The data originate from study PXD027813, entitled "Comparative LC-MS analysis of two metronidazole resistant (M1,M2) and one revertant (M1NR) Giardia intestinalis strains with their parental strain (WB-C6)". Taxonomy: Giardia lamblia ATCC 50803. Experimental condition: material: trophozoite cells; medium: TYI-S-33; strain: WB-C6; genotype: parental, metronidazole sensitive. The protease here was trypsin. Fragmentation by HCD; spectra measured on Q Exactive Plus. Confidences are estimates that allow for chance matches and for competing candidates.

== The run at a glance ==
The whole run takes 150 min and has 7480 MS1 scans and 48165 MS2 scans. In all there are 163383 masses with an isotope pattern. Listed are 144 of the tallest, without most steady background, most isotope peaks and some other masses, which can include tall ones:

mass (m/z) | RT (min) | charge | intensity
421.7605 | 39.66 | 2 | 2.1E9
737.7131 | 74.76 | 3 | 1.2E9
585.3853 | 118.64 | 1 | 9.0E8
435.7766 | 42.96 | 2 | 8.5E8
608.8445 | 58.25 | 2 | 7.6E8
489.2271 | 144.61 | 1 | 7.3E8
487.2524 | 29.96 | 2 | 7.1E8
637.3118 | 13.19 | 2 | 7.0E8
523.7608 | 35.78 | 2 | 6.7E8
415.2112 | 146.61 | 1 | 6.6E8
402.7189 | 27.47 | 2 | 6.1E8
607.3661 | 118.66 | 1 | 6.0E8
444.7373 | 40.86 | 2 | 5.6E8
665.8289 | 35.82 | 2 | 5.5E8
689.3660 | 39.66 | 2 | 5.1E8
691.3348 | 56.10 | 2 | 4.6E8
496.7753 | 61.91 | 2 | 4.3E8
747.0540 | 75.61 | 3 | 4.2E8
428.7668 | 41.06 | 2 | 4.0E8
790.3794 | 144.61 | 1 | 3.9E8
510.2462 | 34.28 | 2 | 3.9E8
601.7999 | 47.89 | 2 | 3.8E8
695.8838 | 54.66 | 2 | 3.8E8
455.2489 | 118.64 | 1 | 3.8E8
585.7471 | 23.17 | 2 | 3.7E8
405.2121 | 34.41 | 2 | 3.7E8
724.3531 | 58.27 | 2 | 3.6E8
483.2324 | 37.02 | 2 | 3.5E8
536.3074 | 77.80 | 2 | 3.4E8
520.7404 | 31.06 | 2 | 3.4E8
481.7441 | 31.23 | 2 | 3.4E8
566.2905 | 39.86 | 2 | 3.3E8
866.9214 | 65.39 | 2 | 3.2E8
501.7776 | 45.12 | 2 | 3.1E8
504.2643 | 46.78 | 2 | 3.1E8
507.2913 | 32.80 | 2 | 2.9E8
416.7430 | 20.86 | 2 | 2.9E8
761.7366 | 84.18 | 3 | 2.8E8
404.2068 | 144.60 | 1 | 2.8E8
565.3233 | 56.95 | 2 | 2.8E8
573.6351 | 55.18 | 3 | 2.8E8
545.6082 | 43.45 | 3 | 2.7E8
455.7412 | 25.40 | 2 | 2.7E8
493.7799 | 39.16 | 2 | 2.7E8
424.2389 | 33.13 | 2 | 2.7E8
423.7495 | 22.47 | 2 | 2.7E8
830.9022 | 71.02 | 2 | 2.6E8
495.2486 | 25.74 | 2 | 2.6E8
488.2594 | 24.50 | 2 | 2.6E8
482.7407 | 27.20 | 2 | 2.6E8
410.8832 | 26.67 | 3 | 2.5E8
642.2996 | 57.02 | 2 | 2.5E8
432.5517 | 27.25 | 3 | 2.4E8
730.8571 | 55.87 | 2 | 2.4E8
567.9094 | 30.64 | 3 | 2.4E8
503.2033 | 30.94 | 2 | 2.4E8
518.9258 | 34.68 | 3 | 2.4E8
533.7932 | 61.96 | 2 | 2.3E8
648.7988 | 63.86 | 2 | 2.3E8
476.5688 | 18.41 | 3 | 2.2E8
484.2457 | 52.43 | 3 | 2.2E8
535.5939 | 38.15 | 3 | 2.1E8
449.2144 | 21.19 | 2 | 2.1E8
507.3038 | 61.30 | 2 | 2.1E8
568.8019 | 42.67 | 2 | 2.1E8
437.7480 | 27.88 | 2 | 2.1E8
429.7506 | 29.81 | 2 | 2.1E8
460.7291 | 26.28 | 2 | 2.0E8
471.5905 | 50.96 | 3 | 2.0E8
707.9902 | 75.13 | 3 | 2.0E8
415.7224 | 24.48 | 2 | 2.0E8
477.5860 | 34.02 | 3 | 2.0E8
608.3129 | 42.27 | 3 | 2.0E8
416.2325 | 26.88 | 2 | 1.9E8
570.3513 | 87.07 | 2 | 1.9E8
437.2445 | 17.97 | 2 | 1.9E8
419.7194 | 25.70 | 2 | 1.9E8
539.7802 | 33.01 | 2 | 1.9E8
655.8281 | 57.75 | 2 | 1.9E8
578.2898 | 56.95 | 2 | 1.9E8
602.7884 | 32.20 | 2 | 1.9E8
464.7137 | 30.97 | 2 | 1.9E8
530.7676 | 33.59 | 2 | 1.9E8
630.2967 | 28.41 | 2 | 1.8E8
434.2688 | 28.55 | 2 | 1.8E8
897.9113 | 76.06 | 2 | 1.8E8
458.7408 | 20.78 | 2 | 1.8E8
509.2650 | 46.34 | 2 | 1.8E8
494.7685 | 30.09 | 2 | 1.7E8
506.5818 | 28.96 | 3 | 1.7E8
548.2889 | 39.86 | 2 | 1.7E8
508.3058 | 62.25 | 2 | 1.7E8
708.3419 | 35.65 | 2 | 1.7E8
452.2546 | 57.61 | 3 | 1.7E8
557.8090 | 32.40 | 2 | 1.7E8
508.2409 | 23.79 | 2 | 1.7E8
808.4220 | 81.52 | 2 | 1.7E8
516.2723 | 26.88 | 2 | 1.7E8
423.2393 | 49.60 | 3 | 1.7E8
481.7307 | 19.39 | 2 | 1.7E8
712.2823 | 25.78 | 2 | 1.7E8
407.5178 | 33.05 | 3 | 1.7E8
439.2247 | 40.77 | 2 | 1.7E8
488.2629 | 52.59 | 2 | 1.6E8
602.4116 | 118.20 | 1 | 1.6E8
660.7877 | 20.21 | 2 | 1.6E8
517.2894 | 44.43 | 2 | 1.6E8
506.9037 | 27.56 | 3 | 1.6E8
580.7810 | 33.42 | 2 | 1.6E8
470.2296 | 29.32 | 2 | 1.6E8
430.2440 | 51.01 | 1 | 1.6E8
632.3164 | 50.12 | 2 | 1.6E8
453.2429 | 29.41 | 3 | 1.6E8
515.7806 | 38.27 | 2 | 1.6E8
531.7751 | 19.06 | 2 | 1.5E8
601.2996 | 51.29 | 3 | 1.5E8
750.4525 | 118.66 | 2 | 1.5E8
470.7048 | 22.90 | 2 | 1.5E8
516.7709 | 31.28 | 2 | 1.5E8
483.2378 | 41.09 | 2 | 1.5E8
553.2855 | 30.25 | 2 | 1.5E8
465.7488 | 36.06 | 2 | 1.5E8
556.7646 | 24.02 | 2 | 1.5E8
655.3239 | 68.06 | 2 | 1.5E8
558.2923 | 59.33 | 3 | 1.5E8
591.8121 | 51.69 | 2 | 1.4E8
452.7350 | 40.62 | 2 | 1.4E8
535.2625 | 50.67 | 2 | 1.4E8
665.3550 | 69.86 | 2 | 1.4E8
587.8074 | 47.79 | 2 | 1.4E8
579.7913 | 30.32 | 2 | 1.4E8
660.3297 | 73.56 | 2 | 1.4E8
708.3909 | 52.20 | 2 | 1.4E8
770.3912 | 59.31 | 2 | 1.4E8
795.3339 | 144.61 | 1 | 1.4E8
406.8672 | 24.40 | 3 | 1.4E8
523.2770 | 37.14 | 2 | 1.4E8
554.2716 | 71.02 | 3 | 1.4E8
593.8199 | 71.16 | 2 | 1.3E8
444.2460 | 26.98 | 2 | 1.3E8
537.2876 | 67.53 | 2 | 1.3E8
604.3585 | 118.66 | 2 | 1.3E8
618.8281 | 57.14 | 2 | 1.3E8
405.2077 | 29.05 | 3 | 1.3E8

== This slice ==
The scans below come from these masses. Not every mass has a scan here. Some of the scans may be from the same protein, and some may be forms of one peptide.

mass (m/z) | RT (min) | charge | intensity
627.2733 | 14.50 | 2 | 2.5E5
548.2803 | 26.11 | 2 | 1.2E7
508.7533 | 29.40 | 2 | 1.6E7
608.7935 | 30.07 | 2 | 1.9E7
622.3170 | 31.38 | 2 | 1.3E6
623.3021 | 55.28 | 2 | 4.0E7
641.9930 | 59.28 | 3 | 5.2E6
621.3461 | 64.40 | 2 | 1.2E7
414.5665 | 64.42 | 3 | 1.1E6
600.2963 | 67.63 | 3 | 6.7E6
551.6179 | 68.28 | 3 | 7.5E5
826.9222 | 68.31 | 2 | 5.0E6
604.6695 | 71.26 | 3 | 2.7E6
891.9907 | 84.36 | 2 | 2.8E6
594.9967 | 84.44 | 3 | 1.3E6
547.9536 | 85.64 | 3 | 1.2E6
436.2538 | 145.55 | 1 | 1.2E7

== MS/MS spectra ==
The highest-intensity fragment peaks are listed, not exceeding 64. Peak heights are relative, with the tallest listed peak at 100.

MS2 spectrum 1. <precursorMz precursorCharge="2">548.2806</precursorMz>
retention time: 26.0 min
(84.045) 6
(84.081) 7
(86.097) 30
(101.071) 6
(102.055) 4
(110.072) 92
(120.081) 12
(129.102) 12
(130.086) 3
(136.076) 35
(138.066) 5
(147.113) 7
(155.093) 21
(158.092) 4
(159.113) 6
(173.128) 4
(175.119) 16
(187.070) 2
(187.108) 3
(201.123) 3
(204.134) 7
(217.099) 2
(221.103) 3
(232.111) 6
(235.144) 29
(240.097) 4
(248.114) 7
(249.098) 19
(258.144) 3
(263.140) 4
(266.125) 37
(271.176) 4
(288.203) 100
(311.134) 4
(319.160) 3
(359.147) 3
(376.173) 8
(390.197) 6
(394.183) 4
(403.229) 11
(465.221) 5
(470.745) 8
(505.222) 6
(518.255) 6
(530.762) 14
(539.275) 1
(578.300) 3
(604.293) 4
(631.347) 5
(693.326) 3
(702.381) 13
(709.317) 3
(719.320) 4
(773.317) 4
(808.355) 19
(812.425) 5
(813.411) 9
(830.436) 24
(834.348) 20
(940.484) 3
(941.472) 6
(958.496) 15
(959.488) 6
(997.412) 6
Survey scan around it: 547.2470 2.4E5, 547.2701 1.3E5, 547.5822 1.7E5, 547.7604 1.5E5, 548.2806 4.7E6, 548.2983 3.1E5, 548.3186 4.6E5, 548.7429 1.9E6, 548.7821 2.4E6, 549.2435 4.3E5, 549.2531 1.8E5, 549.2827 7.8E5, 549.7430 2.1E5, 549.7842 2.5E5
Identified fragments: {"y1 +R": 175.119, "y2 +L": 288.203, "y3 +D": 403.229, "y4 +D": 518.255, "y5 +L": 631.347, "y6 +A": 702.381, "y7 +Q": 830.436, "y8 +Q": 958.496, "b2 +HQ": 266.125, "b3 +Q": 394.183, "b4 +A": 465.221, "b5 +L": 578.300, "b6 +D": 693.326, "b7 +D": 808.355, "y1-NH3": 158.092, "y2-NH3": 271.176, "y7-H2O": 812.425, "y7-NH3": 813.411, "y8-H2O": 940.484, "y8-NH3": 941.472, "y8-H2O^2": 470.745, "b2-H2O": 248.114, "b2-NH3": 249.098, "b3-H2O": 376.173, "parent-H2O^2": 539.275, "imm. Q-NH3": 84.045, "imm. L/I": 86.097, "imm. Q": 101.071, "imm. H": 110.072}
Ranking: {"HQQALDDLR": "very high, 99%"}
Protein: Ankyrin repeat protein 3 (GL50803_0093294, A0A644F8Z4)

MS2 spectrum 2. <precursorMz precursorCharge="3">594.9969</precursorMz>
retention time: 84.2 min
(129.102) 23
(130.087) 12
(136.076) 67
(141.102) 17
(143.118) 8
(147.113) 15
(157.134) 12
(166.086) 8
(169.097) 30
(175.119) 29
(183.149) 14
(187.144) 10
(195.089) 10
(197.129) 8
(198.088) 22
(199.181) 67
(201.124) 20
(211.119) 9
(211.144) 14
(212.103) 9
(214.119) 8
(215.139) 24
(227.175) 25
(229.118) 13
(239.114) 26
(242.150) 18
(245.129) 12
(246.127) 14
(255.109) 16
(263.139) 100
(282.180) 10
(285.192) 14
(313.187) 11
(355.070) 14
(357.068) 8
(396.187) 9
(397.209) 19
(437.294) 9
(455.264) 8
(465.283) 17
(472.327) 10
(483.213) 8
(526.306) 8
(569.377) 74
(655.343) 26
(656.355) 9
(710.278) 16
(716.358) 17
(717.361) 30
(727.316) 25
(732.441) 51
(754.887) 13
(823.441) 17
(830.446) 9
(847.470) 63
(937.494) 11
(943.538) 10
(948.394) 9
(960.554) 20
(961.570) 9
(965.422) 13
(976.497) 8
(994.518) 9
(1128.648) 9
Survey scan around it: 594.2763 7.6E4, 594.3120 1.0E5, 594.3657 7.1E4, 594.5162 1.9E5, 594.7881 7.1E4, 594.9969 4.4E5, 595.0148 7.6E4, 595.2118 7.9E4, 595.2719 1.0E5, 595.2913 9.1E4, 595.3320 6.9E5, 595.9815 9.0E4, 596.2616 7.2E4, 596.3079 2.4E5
Identified fragments: {"y1 +R": 175.119, "y4 +ALL": 472.327, "y5 +P": 569.377, "y5^2": 285.192, "y6 +Y": 732.441, "y7 +D": 847.470, "y8 +I": 960.554, "y10 +PA": 1128.648, "b2 +LQ": 242.150, "b3 +A": 313.187, "b5 +AA": 455.264, "b6 +A": 526.306, "b7 +E": 655.343, "b9 +PA": 823.441, "y7-NH3": 830.446, "y8-NH3": 943.538, "y12-NH3^2": 656.355, "int. AAA": 214.119, "int. PAI": 282.180, "int. PAID": 397.209, "imm. Y": 136.076}
Ranking: {"LQAAAAEPAIDYPALLR": "very high, 99%"}
Protein: Ankyrin repeat protein 3 (GL50803_0093294, A0A644F8Z4)

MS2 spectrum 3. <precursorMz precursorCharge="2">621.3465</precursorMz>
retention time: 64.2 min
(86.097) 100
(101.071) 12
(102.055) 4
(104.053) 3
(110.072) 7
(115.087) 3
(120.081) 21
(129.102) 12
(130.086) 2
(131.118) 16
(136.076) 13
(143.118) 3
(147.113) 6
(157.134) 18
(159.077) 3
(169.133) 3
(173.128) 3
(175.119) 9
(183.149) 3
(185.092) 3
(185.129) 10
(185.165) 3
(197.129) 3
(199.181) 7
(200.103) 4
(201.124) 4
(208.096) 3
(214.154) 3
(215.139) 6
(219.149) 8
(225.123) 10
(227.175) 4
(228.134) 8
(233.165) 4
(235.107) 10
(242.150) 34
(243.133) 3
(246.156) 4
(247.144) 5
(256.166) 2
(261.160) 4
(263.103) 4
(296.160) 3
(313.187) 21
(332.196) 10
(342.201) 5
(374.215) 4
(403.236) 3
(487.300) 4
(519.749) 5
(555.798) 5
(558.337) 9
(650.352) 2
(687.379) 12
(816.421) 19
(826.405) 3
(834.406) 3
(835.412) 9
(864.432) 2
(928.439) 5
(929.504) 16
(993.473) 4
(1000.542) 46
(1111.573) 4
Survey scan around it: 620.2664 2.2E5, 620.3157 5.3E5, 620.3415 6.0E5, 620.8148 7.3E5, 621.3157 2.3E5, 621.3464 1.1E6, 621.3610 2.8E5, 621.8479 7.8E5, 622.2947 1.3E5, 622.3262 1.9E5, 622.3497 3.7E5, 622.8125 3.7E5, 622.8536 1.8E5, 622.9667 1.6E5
Identified fragments: {"y1 +R": 175.119, "y2 +A": 246.156, "y3 +Q": 374.215, "y4 +L": 487.300, "y5 +A": 558.337, "y6 +E": 687.379, "y7 +E": 816.421, "y8 +L": 929.504, "y9 +A": 1000.542, "b2 +IQ": 242.150, "b3 +A": 313.187, "y10-NH3": 1111.573, "y10-H2O^2": 555.798, "b2-NH3": 225.123, "b3-NH3": 296.160, "a2": 214.154, "int. AL-CO": 157.134, "int. AL": 185.129, "int. QA": 200.103, "int. LE-CO": 215.139, "int. LE": 243.133, "imm. L/I": 86.097, "imm. Q": 101.071, "imm. E": 102.055}
Ranking: {"IQALEEALQAR": "very high, 99%"}
Protein: Ankyrin repeat protein 3 (GL50803_0093294, A0A644F8Z4)

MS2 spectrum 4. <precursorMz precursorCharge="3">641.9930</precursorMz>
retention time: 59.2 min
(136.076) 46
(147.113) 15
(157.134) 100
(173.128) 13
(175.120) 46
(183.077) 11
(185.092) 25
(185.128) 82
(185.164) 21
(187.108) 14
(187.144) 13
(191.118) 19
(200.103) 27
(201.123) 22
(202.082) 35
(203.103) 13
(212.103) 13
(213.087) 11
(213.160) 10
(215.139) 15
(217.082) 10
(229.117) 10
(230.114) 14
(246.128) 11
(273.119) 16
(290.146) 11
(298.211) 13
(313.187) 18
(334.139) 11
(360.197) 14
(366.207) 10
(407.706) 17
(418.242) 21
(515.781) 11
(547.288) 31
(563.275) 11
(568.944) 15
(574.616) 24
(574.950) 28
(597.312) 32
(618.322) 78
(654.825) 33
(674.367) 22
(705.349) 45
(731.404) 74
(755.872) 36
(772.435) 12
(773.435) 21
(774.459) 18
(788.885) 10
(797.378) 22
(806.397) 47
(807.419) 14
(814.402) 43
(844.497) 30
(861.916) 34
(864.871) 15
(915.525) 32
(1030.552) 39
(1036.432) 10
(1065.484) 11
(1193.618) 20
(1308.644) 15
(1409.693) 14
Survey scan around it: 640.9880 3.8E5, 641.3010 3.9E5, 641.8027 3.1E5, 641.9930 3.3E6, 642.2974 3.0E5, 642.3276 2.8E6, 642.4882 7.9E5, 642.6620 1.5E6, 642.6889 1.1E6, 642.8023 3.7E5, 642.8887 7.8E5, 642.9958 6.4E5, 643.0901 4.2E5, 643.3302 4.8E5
Identified fragments: {"y1 +R": 175.120, "y2 +D": 290.146, "y3 +K": 418.242, "y4 +E": 547.288, "y5 +A": 618.322, "y6 +L": 731.404, "y6^2": 366.207, "y7 +L": 844.497, "y8 +A": 915.525, "y9 +D": 1030.552, "y9^2": 515.781, "y10 +Y": 1193.618, "y10^2": 597.312, "y11 +D": 1308.644, "y11^2": 654.825, "y12 +T": 1409.693, "y12^2": 705.349, "y13^2 +T": 755.872, "y14^2 +T": 806.397, "b2 +LA": 185.128, "b3 +Q": 313.187, "y2-NH3": 273.119, "y15-NH3^2": 861.916, "a2": 157.134, "int. TT-H2O": 185.092, "int. AQ": 200.103, "int. TT": 203.103, "int. QT-H2O": 212.103, "int. TD": 217.082, "int. QT": 230.114, "int. ALL": 298.211, "imm. Y": 136.076}
Ranking: {"LAQTTTDYDALLAEKDR": "very high, 99%"}
Protein: Ankyrin repeat protein 3 (GL50803_0093294, A0A644F8Z4)

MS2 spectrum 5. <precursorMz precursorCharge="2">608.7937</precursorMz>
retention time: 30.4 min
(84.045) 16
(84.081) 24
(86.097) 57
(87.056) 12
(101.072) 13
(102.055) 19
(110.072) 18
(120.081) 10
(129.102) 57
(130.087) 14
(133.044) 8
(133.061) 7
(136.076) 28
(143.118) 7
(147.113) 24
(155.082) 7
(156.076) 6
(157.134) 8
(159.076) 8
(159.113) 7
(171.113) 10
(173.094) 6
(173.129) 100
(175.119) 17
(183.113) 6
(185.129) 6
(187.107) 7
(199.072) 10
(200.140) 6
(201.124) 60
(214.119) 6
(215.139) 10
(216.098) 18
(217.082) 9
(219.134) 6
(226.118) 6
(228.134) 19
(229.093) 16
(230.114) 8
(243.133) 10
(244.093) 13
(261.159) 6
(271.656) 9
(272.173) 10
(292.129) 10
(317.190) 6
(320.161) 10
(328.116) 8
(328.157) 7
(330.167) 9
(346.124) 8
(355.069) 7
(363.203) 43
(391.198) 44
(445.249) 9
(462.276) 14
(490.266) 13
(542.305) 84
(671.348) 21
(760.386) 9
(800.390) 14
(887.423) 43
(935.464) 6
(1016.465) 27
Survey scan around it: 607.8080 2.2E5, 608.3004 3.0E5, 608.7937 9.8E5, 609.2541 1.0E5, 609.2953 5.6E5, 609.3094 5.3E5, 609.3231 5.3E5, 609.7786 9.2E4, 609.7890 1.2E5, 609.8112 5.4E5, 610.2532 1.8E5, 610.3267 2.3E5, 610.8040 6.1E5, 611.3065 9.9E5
Identified fragments: {"y1 +R": 175.119, "y3 +AA": 317.190, "y5 +GA": 445.249, "y6 +P": 542.305, "y6^2": 271.656, "y7 +E": 671.348, "y8 +E": 800.390, "y9 +S": 887.423, "y10 +E": 1016.465, "b2 +SL": 201.124, "b3 +E": 330.167, "b2-H2O": 183.113, "a2": 173.129, "int. PG": 155.082, "int. ES-H2O": 199.072, "int. AAA": 214.119, "int. LE-CO": 215.139, "int. ES": 217.082, "int. PGA": 226.118, "int. LE": 243.133, "int. ESE-H2O": 328.116, "int. ESE": 346.124, "imm. E-H2O": 84.045, "imm. L/I": 86.097, "imm. E": 102.055}
Ranking: {"SLESEEPGAAAR": "very high, 99%"}
Protein: Ankyrin repeat protein 3 (GL50803_0093294, A0A644F8Z4)

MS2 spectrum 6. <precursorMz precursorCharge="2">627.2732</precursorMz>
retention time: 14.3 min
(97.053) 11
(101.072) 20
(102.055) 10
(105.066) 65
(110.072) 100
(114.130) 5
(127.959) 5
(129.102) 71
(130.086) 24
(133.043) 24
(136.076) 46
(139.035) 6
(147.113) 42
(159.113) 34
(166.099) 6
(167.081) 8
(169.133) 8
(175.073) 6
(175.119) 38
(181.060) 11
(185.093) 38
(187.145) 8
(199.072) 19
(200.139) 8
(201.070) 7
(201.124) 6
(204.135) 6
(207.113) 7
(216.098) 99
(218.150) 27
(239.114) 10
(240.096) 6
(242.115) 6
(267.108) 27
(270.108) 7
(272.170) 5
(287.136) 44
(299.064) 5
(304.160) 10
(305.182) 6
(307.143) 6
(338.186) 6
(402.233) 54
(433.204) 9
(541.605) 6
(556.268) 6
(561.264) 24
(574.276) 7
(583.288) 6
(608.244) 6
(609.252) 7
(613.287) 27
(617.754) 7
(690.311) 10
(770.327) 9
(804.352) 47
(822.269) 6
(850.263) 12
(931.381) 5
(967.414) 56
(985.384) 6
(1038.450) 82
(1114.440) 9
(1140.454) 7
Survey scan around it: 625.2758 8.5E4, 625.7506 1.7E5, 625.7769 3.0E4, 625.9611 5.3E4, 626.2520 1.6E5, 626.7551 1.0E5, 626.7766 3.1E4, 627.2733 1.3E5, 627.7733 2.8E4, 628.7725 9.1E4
Identified fragments: {"y1 +R": 175.119, "y2 +E": 304.160, "y3 +E": 433.204, "y4 +Q": 561.264, "y5 +E": 690.311, "y6 +N": 804.352, "y7 +Y": 967.414, "y8 +A": 1038.450, "b2 +SQ": 216.098, "b3 +A": 287.136, "b2-NH3": 199.072, "b3-NH3": 270.108, "imm. Q": 101.072, "imm. E": 102.055, "imm. Y": 136.076}
Ranking: {"SQAYNEQEER": "very high, 99%"}
Protein: Ankyrin repeat protein 3 (GL50803_0093294, A0A644F8Z4)

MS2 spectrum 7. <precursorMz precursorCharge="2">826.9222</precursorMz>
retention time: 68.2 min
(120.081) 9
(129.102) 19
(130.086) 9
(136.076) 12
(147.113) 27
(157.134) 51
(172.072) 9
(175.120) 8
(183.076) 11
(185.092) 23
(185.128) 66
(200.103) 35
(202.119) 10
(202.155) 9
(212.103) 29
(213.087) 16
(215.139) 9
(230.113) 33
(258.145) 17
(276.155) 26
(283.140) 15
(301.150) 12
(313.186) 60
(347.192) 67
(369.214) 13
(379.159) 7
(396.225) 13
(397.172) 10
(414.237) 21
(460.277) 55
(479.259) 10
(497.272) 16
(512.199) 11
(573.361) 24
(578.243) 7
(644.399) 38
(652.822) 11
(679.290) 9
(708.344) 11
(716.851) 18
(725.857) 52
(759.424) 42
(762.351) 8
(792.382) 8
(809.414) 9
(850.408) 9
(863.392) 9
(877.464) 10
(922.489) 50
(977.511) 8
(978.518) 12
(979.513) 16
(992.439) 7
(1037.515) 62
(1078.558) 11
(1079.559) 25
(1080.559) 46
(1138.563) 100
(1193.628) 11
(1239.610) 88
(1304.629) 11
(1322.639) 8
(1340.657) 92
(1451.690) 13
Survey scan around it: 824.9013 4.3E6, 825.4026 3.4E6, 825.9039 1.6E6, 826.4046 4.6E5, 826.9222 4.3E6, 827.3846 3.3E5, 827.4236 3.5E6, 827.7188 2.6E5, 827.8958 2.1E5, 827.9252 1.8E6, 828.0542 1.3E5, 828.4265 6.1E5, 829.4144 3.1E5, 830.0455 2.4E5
Compared with scan 4, this peptide measures about 271.13 Da lighter. Recurring here: scan 4's b2 and b3. Moved by the same mass: scan 4's y3 to 147.113 (y1 here), y4 to 276.155 (y2 here), y5 to 347.192 (y3 here), y6 to 460.277 (y4 here), y7 to 573.361 (y5 here).
Identified fragments: {"y1 +K": 147.113, "y2 +E": 276.155, "y3 +A": 347.192, "y4 +L": 460.277, "y5 +L": 573.361, "y6 +A": 644.399, "y7 +D": 759.424, "y8 +Y": 922.489, "y9 +D": 1037.515, "y10 +T": 1138.563, "y11 +T": 1239.610, "y12 +T": 1340.657, "b2 +LA": 185.128, "b3 +Q": 313.186, "b4 +T": 414.237, "y1-H2O": 129.102, "y1-NH3": 130.086, "y2-H2O": 258.145, "y12-H2O": 1322.639, "y13-NH3": 1451.690, "y13-H2O^2": 725.857, "b4-H2O": 396.225, "b5-H2O": 497.272, "a2": 157.134, "int. AQ": 200.103, "int. QT-CO": 202.119, "int. QT-H2O": 212.103, "int. QT": 230.113, "int. AQT-H2O": 283.140, "int. AQT": 301.150, "imm. Y": 136.076}
Ranking: {"LAQTTTDYDALLAEK": "very high, 99%"}
Protein: Ankyrin repeat protein 3 (GL50803_0093294, A0A644F8Z4)

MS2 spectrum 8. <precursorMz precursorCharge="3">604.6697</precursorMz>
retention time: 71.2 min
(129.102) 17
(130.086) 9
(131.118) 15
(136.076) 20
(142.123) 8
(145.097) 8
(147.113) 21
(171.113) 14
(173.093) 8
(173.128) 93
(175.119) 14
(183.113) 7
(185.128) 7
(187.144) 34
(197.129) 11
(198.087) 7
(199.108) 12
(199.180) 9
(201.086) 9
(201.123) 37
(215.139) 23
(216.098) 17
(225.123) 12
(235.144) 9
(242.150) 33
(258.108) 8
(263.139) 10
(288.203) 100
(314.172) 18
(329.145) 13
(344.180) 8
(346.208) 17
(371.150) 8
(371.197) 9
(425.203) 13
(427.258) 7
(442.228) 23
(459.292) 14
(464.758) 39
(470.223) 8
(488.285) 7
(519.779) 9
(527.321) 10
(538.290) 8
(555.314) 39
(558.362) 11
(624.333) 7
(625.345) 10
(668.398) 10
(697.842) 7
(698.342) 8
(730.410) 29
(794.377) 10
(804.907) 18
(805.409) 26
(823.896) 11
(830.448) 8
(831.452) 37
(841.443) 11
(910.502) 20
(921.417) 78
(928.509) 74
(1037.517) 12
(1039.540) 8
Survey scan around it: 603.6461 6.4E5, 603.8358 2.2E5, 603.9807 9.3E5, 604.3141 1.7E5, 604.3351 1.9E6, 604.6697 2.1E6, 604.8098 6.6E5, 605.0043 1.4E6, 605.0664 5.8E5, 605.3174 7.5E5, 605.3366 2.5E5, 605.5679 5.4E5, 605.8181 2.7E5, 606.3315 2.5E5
Identified fragments: {"y1 +K": 147.113, "y3 +AQ": 346.208, "y4 +L": 459.292, "y5 +V": 558.362, "y7 +GD": 730.410, "y8 +T": 831.452, "y9 +P": 928.509, "y9^2": 464.758, "b2 +LQ": 242.150, "b3 +E": 371.197, "b4 +A": 442.228, "b5 +L": 555.314, "b6 +L": 668.398, "y1-H2O": 129.102, "y1-NH3": 130.086, "y9-H2O": 910.502, "y10-NH3": 1039.540, "y10-H2O^2": 519.779, "b2-NH3": 225.123, "b4-NH3": 425.203, "b5-NH3": 538.290, "a5": 527.321, "int. EAL": 314.172, "int. QEA": 329.145, "int. EALL": 427.258, "int. PTGDV": 470.223}
Ranking: {"LQEALLSQPTGDVLAQK picked at isotope +1": "very high, 99%"}
Protein: Ankyrin repeat protein 3 (GL50803_0093294, A0A644F8Z4)

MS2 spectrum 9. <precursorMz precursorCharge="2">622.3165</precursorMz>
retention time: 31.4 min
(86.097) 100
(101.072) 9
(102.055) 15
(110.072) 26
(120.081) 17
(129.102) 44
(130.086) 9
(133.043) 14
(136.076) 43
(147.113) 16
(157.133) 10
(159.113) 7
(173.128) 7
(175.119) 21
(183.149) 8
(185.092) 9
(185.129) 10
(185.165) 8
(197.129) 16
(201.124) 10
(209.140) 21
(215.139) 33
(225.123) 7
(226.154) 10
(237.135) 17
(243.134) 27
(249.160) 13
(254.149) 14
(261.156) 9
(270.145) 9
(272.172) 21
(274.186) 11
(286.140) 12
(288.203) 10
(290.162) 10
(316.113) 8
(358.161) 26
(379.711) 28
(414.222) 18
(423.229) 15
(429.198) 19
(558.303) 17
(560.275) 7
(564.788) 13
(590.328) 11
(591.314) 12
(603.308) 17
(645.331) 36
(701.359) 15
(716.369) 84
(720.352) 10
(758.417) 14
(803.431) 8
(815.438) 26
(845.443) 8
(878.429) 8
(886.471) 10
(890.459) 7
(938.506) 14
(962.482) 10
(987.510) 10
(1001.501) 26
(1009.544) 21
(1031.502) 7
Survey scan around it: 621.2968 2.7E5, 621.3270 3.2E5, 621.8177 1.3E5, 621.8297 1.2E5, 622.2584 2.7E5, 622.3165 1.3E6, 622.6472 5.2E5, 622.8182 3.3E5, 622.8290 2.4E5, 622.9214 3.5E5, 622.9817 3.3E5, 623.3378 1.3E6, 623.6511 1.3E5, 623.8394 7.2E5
Identified fragments: {"y1 +R": 175.119, "y2 +P": 272.172, "y6": 558.303, "y7 +S": 645.331, "y8 +A": 716.369, "y9 +V": 815.438, "y10 +A": 886.471, "y11 +D": 1001.501, "b2 +LE": 243.134, "b3 +D": 358.161, "b4 +A": 429.198, "b2-H2O": 225.123, "a2": 215.139, "int. SP": 185.092, "int. DAV": 286.140, "int. EDA": 316.113, "imm. L/I": 86.097, "imm. E": 102.055}
Ranking: {"LEDAVASGAASPR": "very high, 99%"}
Protein: Ankyrin repeat protein 3 (GL50803_0093294, A0A644F8Z4)

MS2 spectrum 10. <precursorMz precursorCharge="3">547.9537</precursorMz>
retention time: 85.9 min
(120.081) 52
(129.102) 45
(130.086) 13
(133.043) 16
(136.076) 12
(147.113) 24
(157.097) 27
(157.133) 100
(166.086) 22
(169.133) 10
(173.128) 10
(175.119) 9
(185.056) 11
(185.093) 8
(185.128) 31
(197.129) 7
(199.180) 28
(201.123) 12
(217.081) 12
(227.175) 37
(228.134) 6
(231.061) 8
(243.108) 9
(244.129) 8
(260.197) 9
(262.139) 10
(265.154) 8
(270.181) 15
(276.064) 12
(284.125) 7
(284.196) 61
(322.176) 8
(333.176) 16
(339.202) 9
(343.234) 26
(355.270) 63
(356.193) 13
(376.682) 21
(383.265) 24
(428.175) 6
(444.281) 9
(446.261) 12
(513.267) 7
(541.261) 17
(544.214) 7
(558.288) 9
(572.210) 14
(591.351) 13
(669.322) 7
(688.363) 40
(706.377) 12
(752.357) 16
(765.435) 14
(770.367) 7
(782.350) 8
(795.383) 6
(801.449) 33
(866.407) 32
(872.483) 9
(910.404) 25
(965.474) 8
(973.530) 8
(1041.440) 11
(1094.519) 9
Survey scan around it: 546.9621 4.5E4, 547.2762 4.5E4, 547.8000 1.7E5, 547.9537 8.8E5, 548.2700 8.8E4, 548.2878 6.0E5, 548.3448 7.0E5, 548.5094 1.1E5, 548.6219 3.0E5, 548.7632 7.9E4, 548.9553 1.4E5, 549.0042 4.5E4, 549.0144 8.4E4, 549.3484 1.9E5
Identified fragments: {"y1 +K": 147.113, "y2 +D": 262.139, "y3 +A": 333.176, "y4 +L": 446.261, "y6 +NQ": 688.363, "y7 +I": 801.449, "y8 +A": 872.483, "y9 +T": 973.530, "b2 +SP": 185.093, "b5 +ADG": 428.175, "b6 +L": 541.261, "b7 +Q": 669.322, "b8 +T": 770.367, "y1-H2O": 129.102, "y1-NH3": 130.086, "y2-H2O": 244.129, "b8-H2O": 752.357, "a2": 157.097, "a3": 228.134, "a6": 513.267, "int. PAD": 284.125, "int. INQ": 356.193}
Ranking: {"SPADGLQTAINQLADK": "very high, 99%"}
Protein: Ankyrin repeat protein 3 (GL50803_0093294, A0A644F8Z4)

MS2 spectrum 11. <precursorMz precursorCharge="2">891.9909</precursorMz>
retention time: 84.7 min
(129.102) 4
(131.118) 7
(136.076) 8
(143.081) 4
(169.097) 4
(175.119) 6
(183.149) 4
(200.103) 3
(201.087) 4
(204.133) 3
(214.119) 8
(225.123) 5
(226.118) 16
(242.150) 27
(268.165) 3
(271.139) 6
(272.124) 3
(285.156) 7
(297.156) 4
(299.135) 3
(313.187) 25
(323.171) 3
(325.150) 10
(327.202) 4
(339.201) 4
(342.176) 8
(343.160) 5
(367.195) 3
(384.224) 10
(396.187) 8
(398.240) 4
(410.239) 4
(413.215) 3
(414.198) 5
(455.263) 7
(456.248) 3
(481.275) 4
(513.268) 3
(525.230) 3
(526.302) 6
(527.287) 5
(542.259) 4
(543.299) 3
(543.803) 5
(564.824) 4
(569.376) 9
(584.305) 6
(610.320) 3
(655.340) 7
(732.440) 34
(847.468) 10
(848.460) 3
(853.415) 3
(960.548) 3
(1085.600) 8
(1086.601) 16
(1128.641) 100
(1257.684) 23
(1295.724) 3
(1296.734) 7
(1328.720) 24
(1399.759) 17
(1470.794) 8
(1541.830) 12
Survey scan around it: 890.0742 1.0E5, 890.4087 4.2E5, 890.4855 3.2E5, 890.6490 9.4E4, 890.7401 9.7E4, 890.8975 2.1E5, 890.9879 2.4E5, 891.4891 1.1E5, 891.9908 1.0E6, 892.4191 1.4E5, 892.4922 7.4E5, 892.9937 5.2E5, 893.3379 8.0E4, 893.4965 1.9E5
The same neutral mass as scan 2, in a different charge state and at about the same time. Shared peaks include scan 2's b6, b7, y1, y5, y6, y7, y8 and y10.
Identified fragments: {"y1 +R": 175.119, "y5": 569.376, "y6 +Y": 732.440, "y7 +D": 847.468, "y8 +I": 960.548, "y10 +PA": 1128.641, "y10^2": 564.824, "y11 +E": 1257.684, "y12 +A": 1328.720, "y13 +A": 1399.759, "y14 +A": 1470.794, "y15 +A": 1541.830, "b2 +LQ": 242.150, "b3 +A": 313.187, "b4 +A": 384.224, "b5 +A": 455.263, "b6 +A": 526.302, "b7 +E": 655.340, "b2-NH3": 225.123, "b4-NH3": 367.195, "int. AA": 143.081, "int. PA": 169.097, "int. QA": 200.103, "int. AE": 201.087, "int. AAA": 214.119, "int. QAA": 271.139, "int. AAE": 272.124, "int. AAAA": 285.156, "int. QAAA": 342.176, "int. AAAE": 343.160, "imm. Y": 136.076}
Ranking: {"LQAAAAEPAIDYPALLR": "very high, 99%"}
Protein: Ankyrin repeat protein 3 (GL50803_0093294, A0A644F8Z4)

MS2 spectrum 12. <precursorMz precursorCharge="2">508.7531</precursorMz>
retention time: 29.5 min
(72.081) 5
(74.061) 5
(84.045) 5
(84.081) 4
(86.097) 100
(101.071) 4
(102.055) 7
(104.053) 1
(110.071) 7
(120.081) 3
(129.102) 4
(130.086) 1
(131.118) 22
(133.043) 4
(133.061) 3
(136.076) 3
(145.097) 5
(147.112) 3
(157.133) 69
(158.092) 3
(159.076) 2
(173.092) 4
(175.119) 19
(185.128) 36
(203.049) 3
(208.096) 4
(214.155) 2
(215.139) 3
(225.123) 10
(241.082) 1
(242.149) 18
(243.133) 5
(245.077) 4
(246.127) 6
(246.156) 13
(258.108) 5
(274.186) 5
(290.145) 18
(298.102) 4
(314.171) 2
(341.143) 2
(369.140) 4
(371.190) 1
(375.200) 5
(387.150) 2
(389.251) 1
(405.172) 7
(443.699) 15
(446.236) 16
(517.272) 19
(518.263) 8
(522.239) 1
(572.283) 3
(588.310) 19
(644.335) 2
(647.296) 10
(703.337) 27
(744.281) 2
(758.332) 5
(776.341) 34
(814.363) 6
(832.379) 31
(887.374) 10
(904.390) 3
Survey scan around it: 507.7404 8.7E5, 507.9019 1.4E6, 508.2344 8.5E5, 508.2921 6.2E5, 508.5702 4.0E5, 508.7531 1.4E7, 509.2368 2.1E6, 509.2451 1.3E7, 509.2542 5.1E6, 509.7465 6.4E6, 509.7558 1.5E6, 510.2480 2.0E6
Identified fragments: {"y1 +R": 175.119, "y2 +A": 246.156, "y3 +E": 375.200, "y4 +A": 446.236, "y5 +A": 517.272, "y6 +A": 588.310, "y7 +D": 703.337, "y8 +E": 832.379, "b2 +AL": 185.128, "b3 +E": 314.171, "y1-NH3": 158.092, "y8-H2O": 814.363, "a2": 157.133, "int. LE-CO": 215.139, "int. LE-H2O": 225.123, "int. LE": 243.133, "int. ED": 245.077, "int. DAA": 258.108, "int. EDAA": 387.150, "imm. E-H2O": 84.045, "imm. L/I": 86.097, "imm. E": 102.055}
Ranking: {"ALEDAAAEAR": "very high, 99%"}
Protein: Ankyrin repeat protein 3 (GL50803_0093294, A0A644F8Z4)

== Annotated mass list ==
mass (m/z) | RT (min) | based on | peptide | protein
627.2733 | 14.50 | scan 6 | SQAYNEQEER | Ankyrin repeat protein 3 (A0A644F8Z4)
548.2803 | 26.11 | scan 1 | HQQALDDLR | Ankyrin repeat protein 3 (A0A644F8Z4)
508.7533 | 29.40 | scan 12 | ALEDAAAEAR | Ankyrin repeat protein 3 (A0A644F8Z4)
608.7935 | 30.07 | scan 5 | SLESEEPGAAAR | Ankyrin repeat protein 3 (A0A644F8Z4)
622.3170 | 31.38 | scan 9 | LEDAVASGAASPR | Ankyrin repeat protein 3 (A0A644F8Z4)
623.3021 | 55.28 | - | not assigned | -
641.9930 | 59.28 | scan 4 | LAQTTTDYDALLAEKDR | Ankyrin repeat protein 3 (A0A644F8Z4)
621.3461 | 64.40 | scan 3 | IQALEEALQAR | Ankyrin repeat protein 3 (A0A644F8Z4)
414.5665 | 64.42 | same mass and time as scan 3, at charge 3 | IQALEEALQAR | Ankyrin repeat protein 3 (A0A644F8Z4)
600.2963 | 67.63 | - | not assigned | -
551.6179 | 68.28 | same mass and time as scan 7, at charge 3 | LAQTTTDYDALLAEK | Ankyrin repeat protein 3 (A0A644F8Z4)
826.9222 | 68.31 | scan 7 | LAQTTTDYDALLAEK | Ankyrin repeat protein 3 (A0A644F8Z4)
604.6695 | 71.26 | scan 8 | LQEALLSQPTGDVLAQK picked at isotope +1 | Ankyrin repeat protein 3 (A0A644F8Z4)
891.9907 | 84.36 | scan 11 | LQAAAAEPAIDYPALLR | Ankyrin repeat protein 3 (A0A644F8Z4)
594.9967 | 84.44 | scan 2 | LQAAAAEPAIDYPALLR | Ankyrin repeat protein 3 (A0A644F8Z4)
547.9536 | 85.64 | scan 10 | SPADGLQTAINQLADK | Ankyrin repeat protein 3 (A0A644F8Z4)
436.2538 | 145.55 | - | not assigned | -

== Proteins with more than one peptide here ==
- Scans 1, 2, 3, 4, 5, 6, 7, 8, 9, 10, 11 and 12: 11 peptides of Ankyrin repeat protein 3 (GL50803_0093294, A0A644F8Z4). These scans cover residues 539-561, 568-584, 597-605, 640-669, 674-690, 706-721, 762-771 and 3162-3171 of its 3304 residues.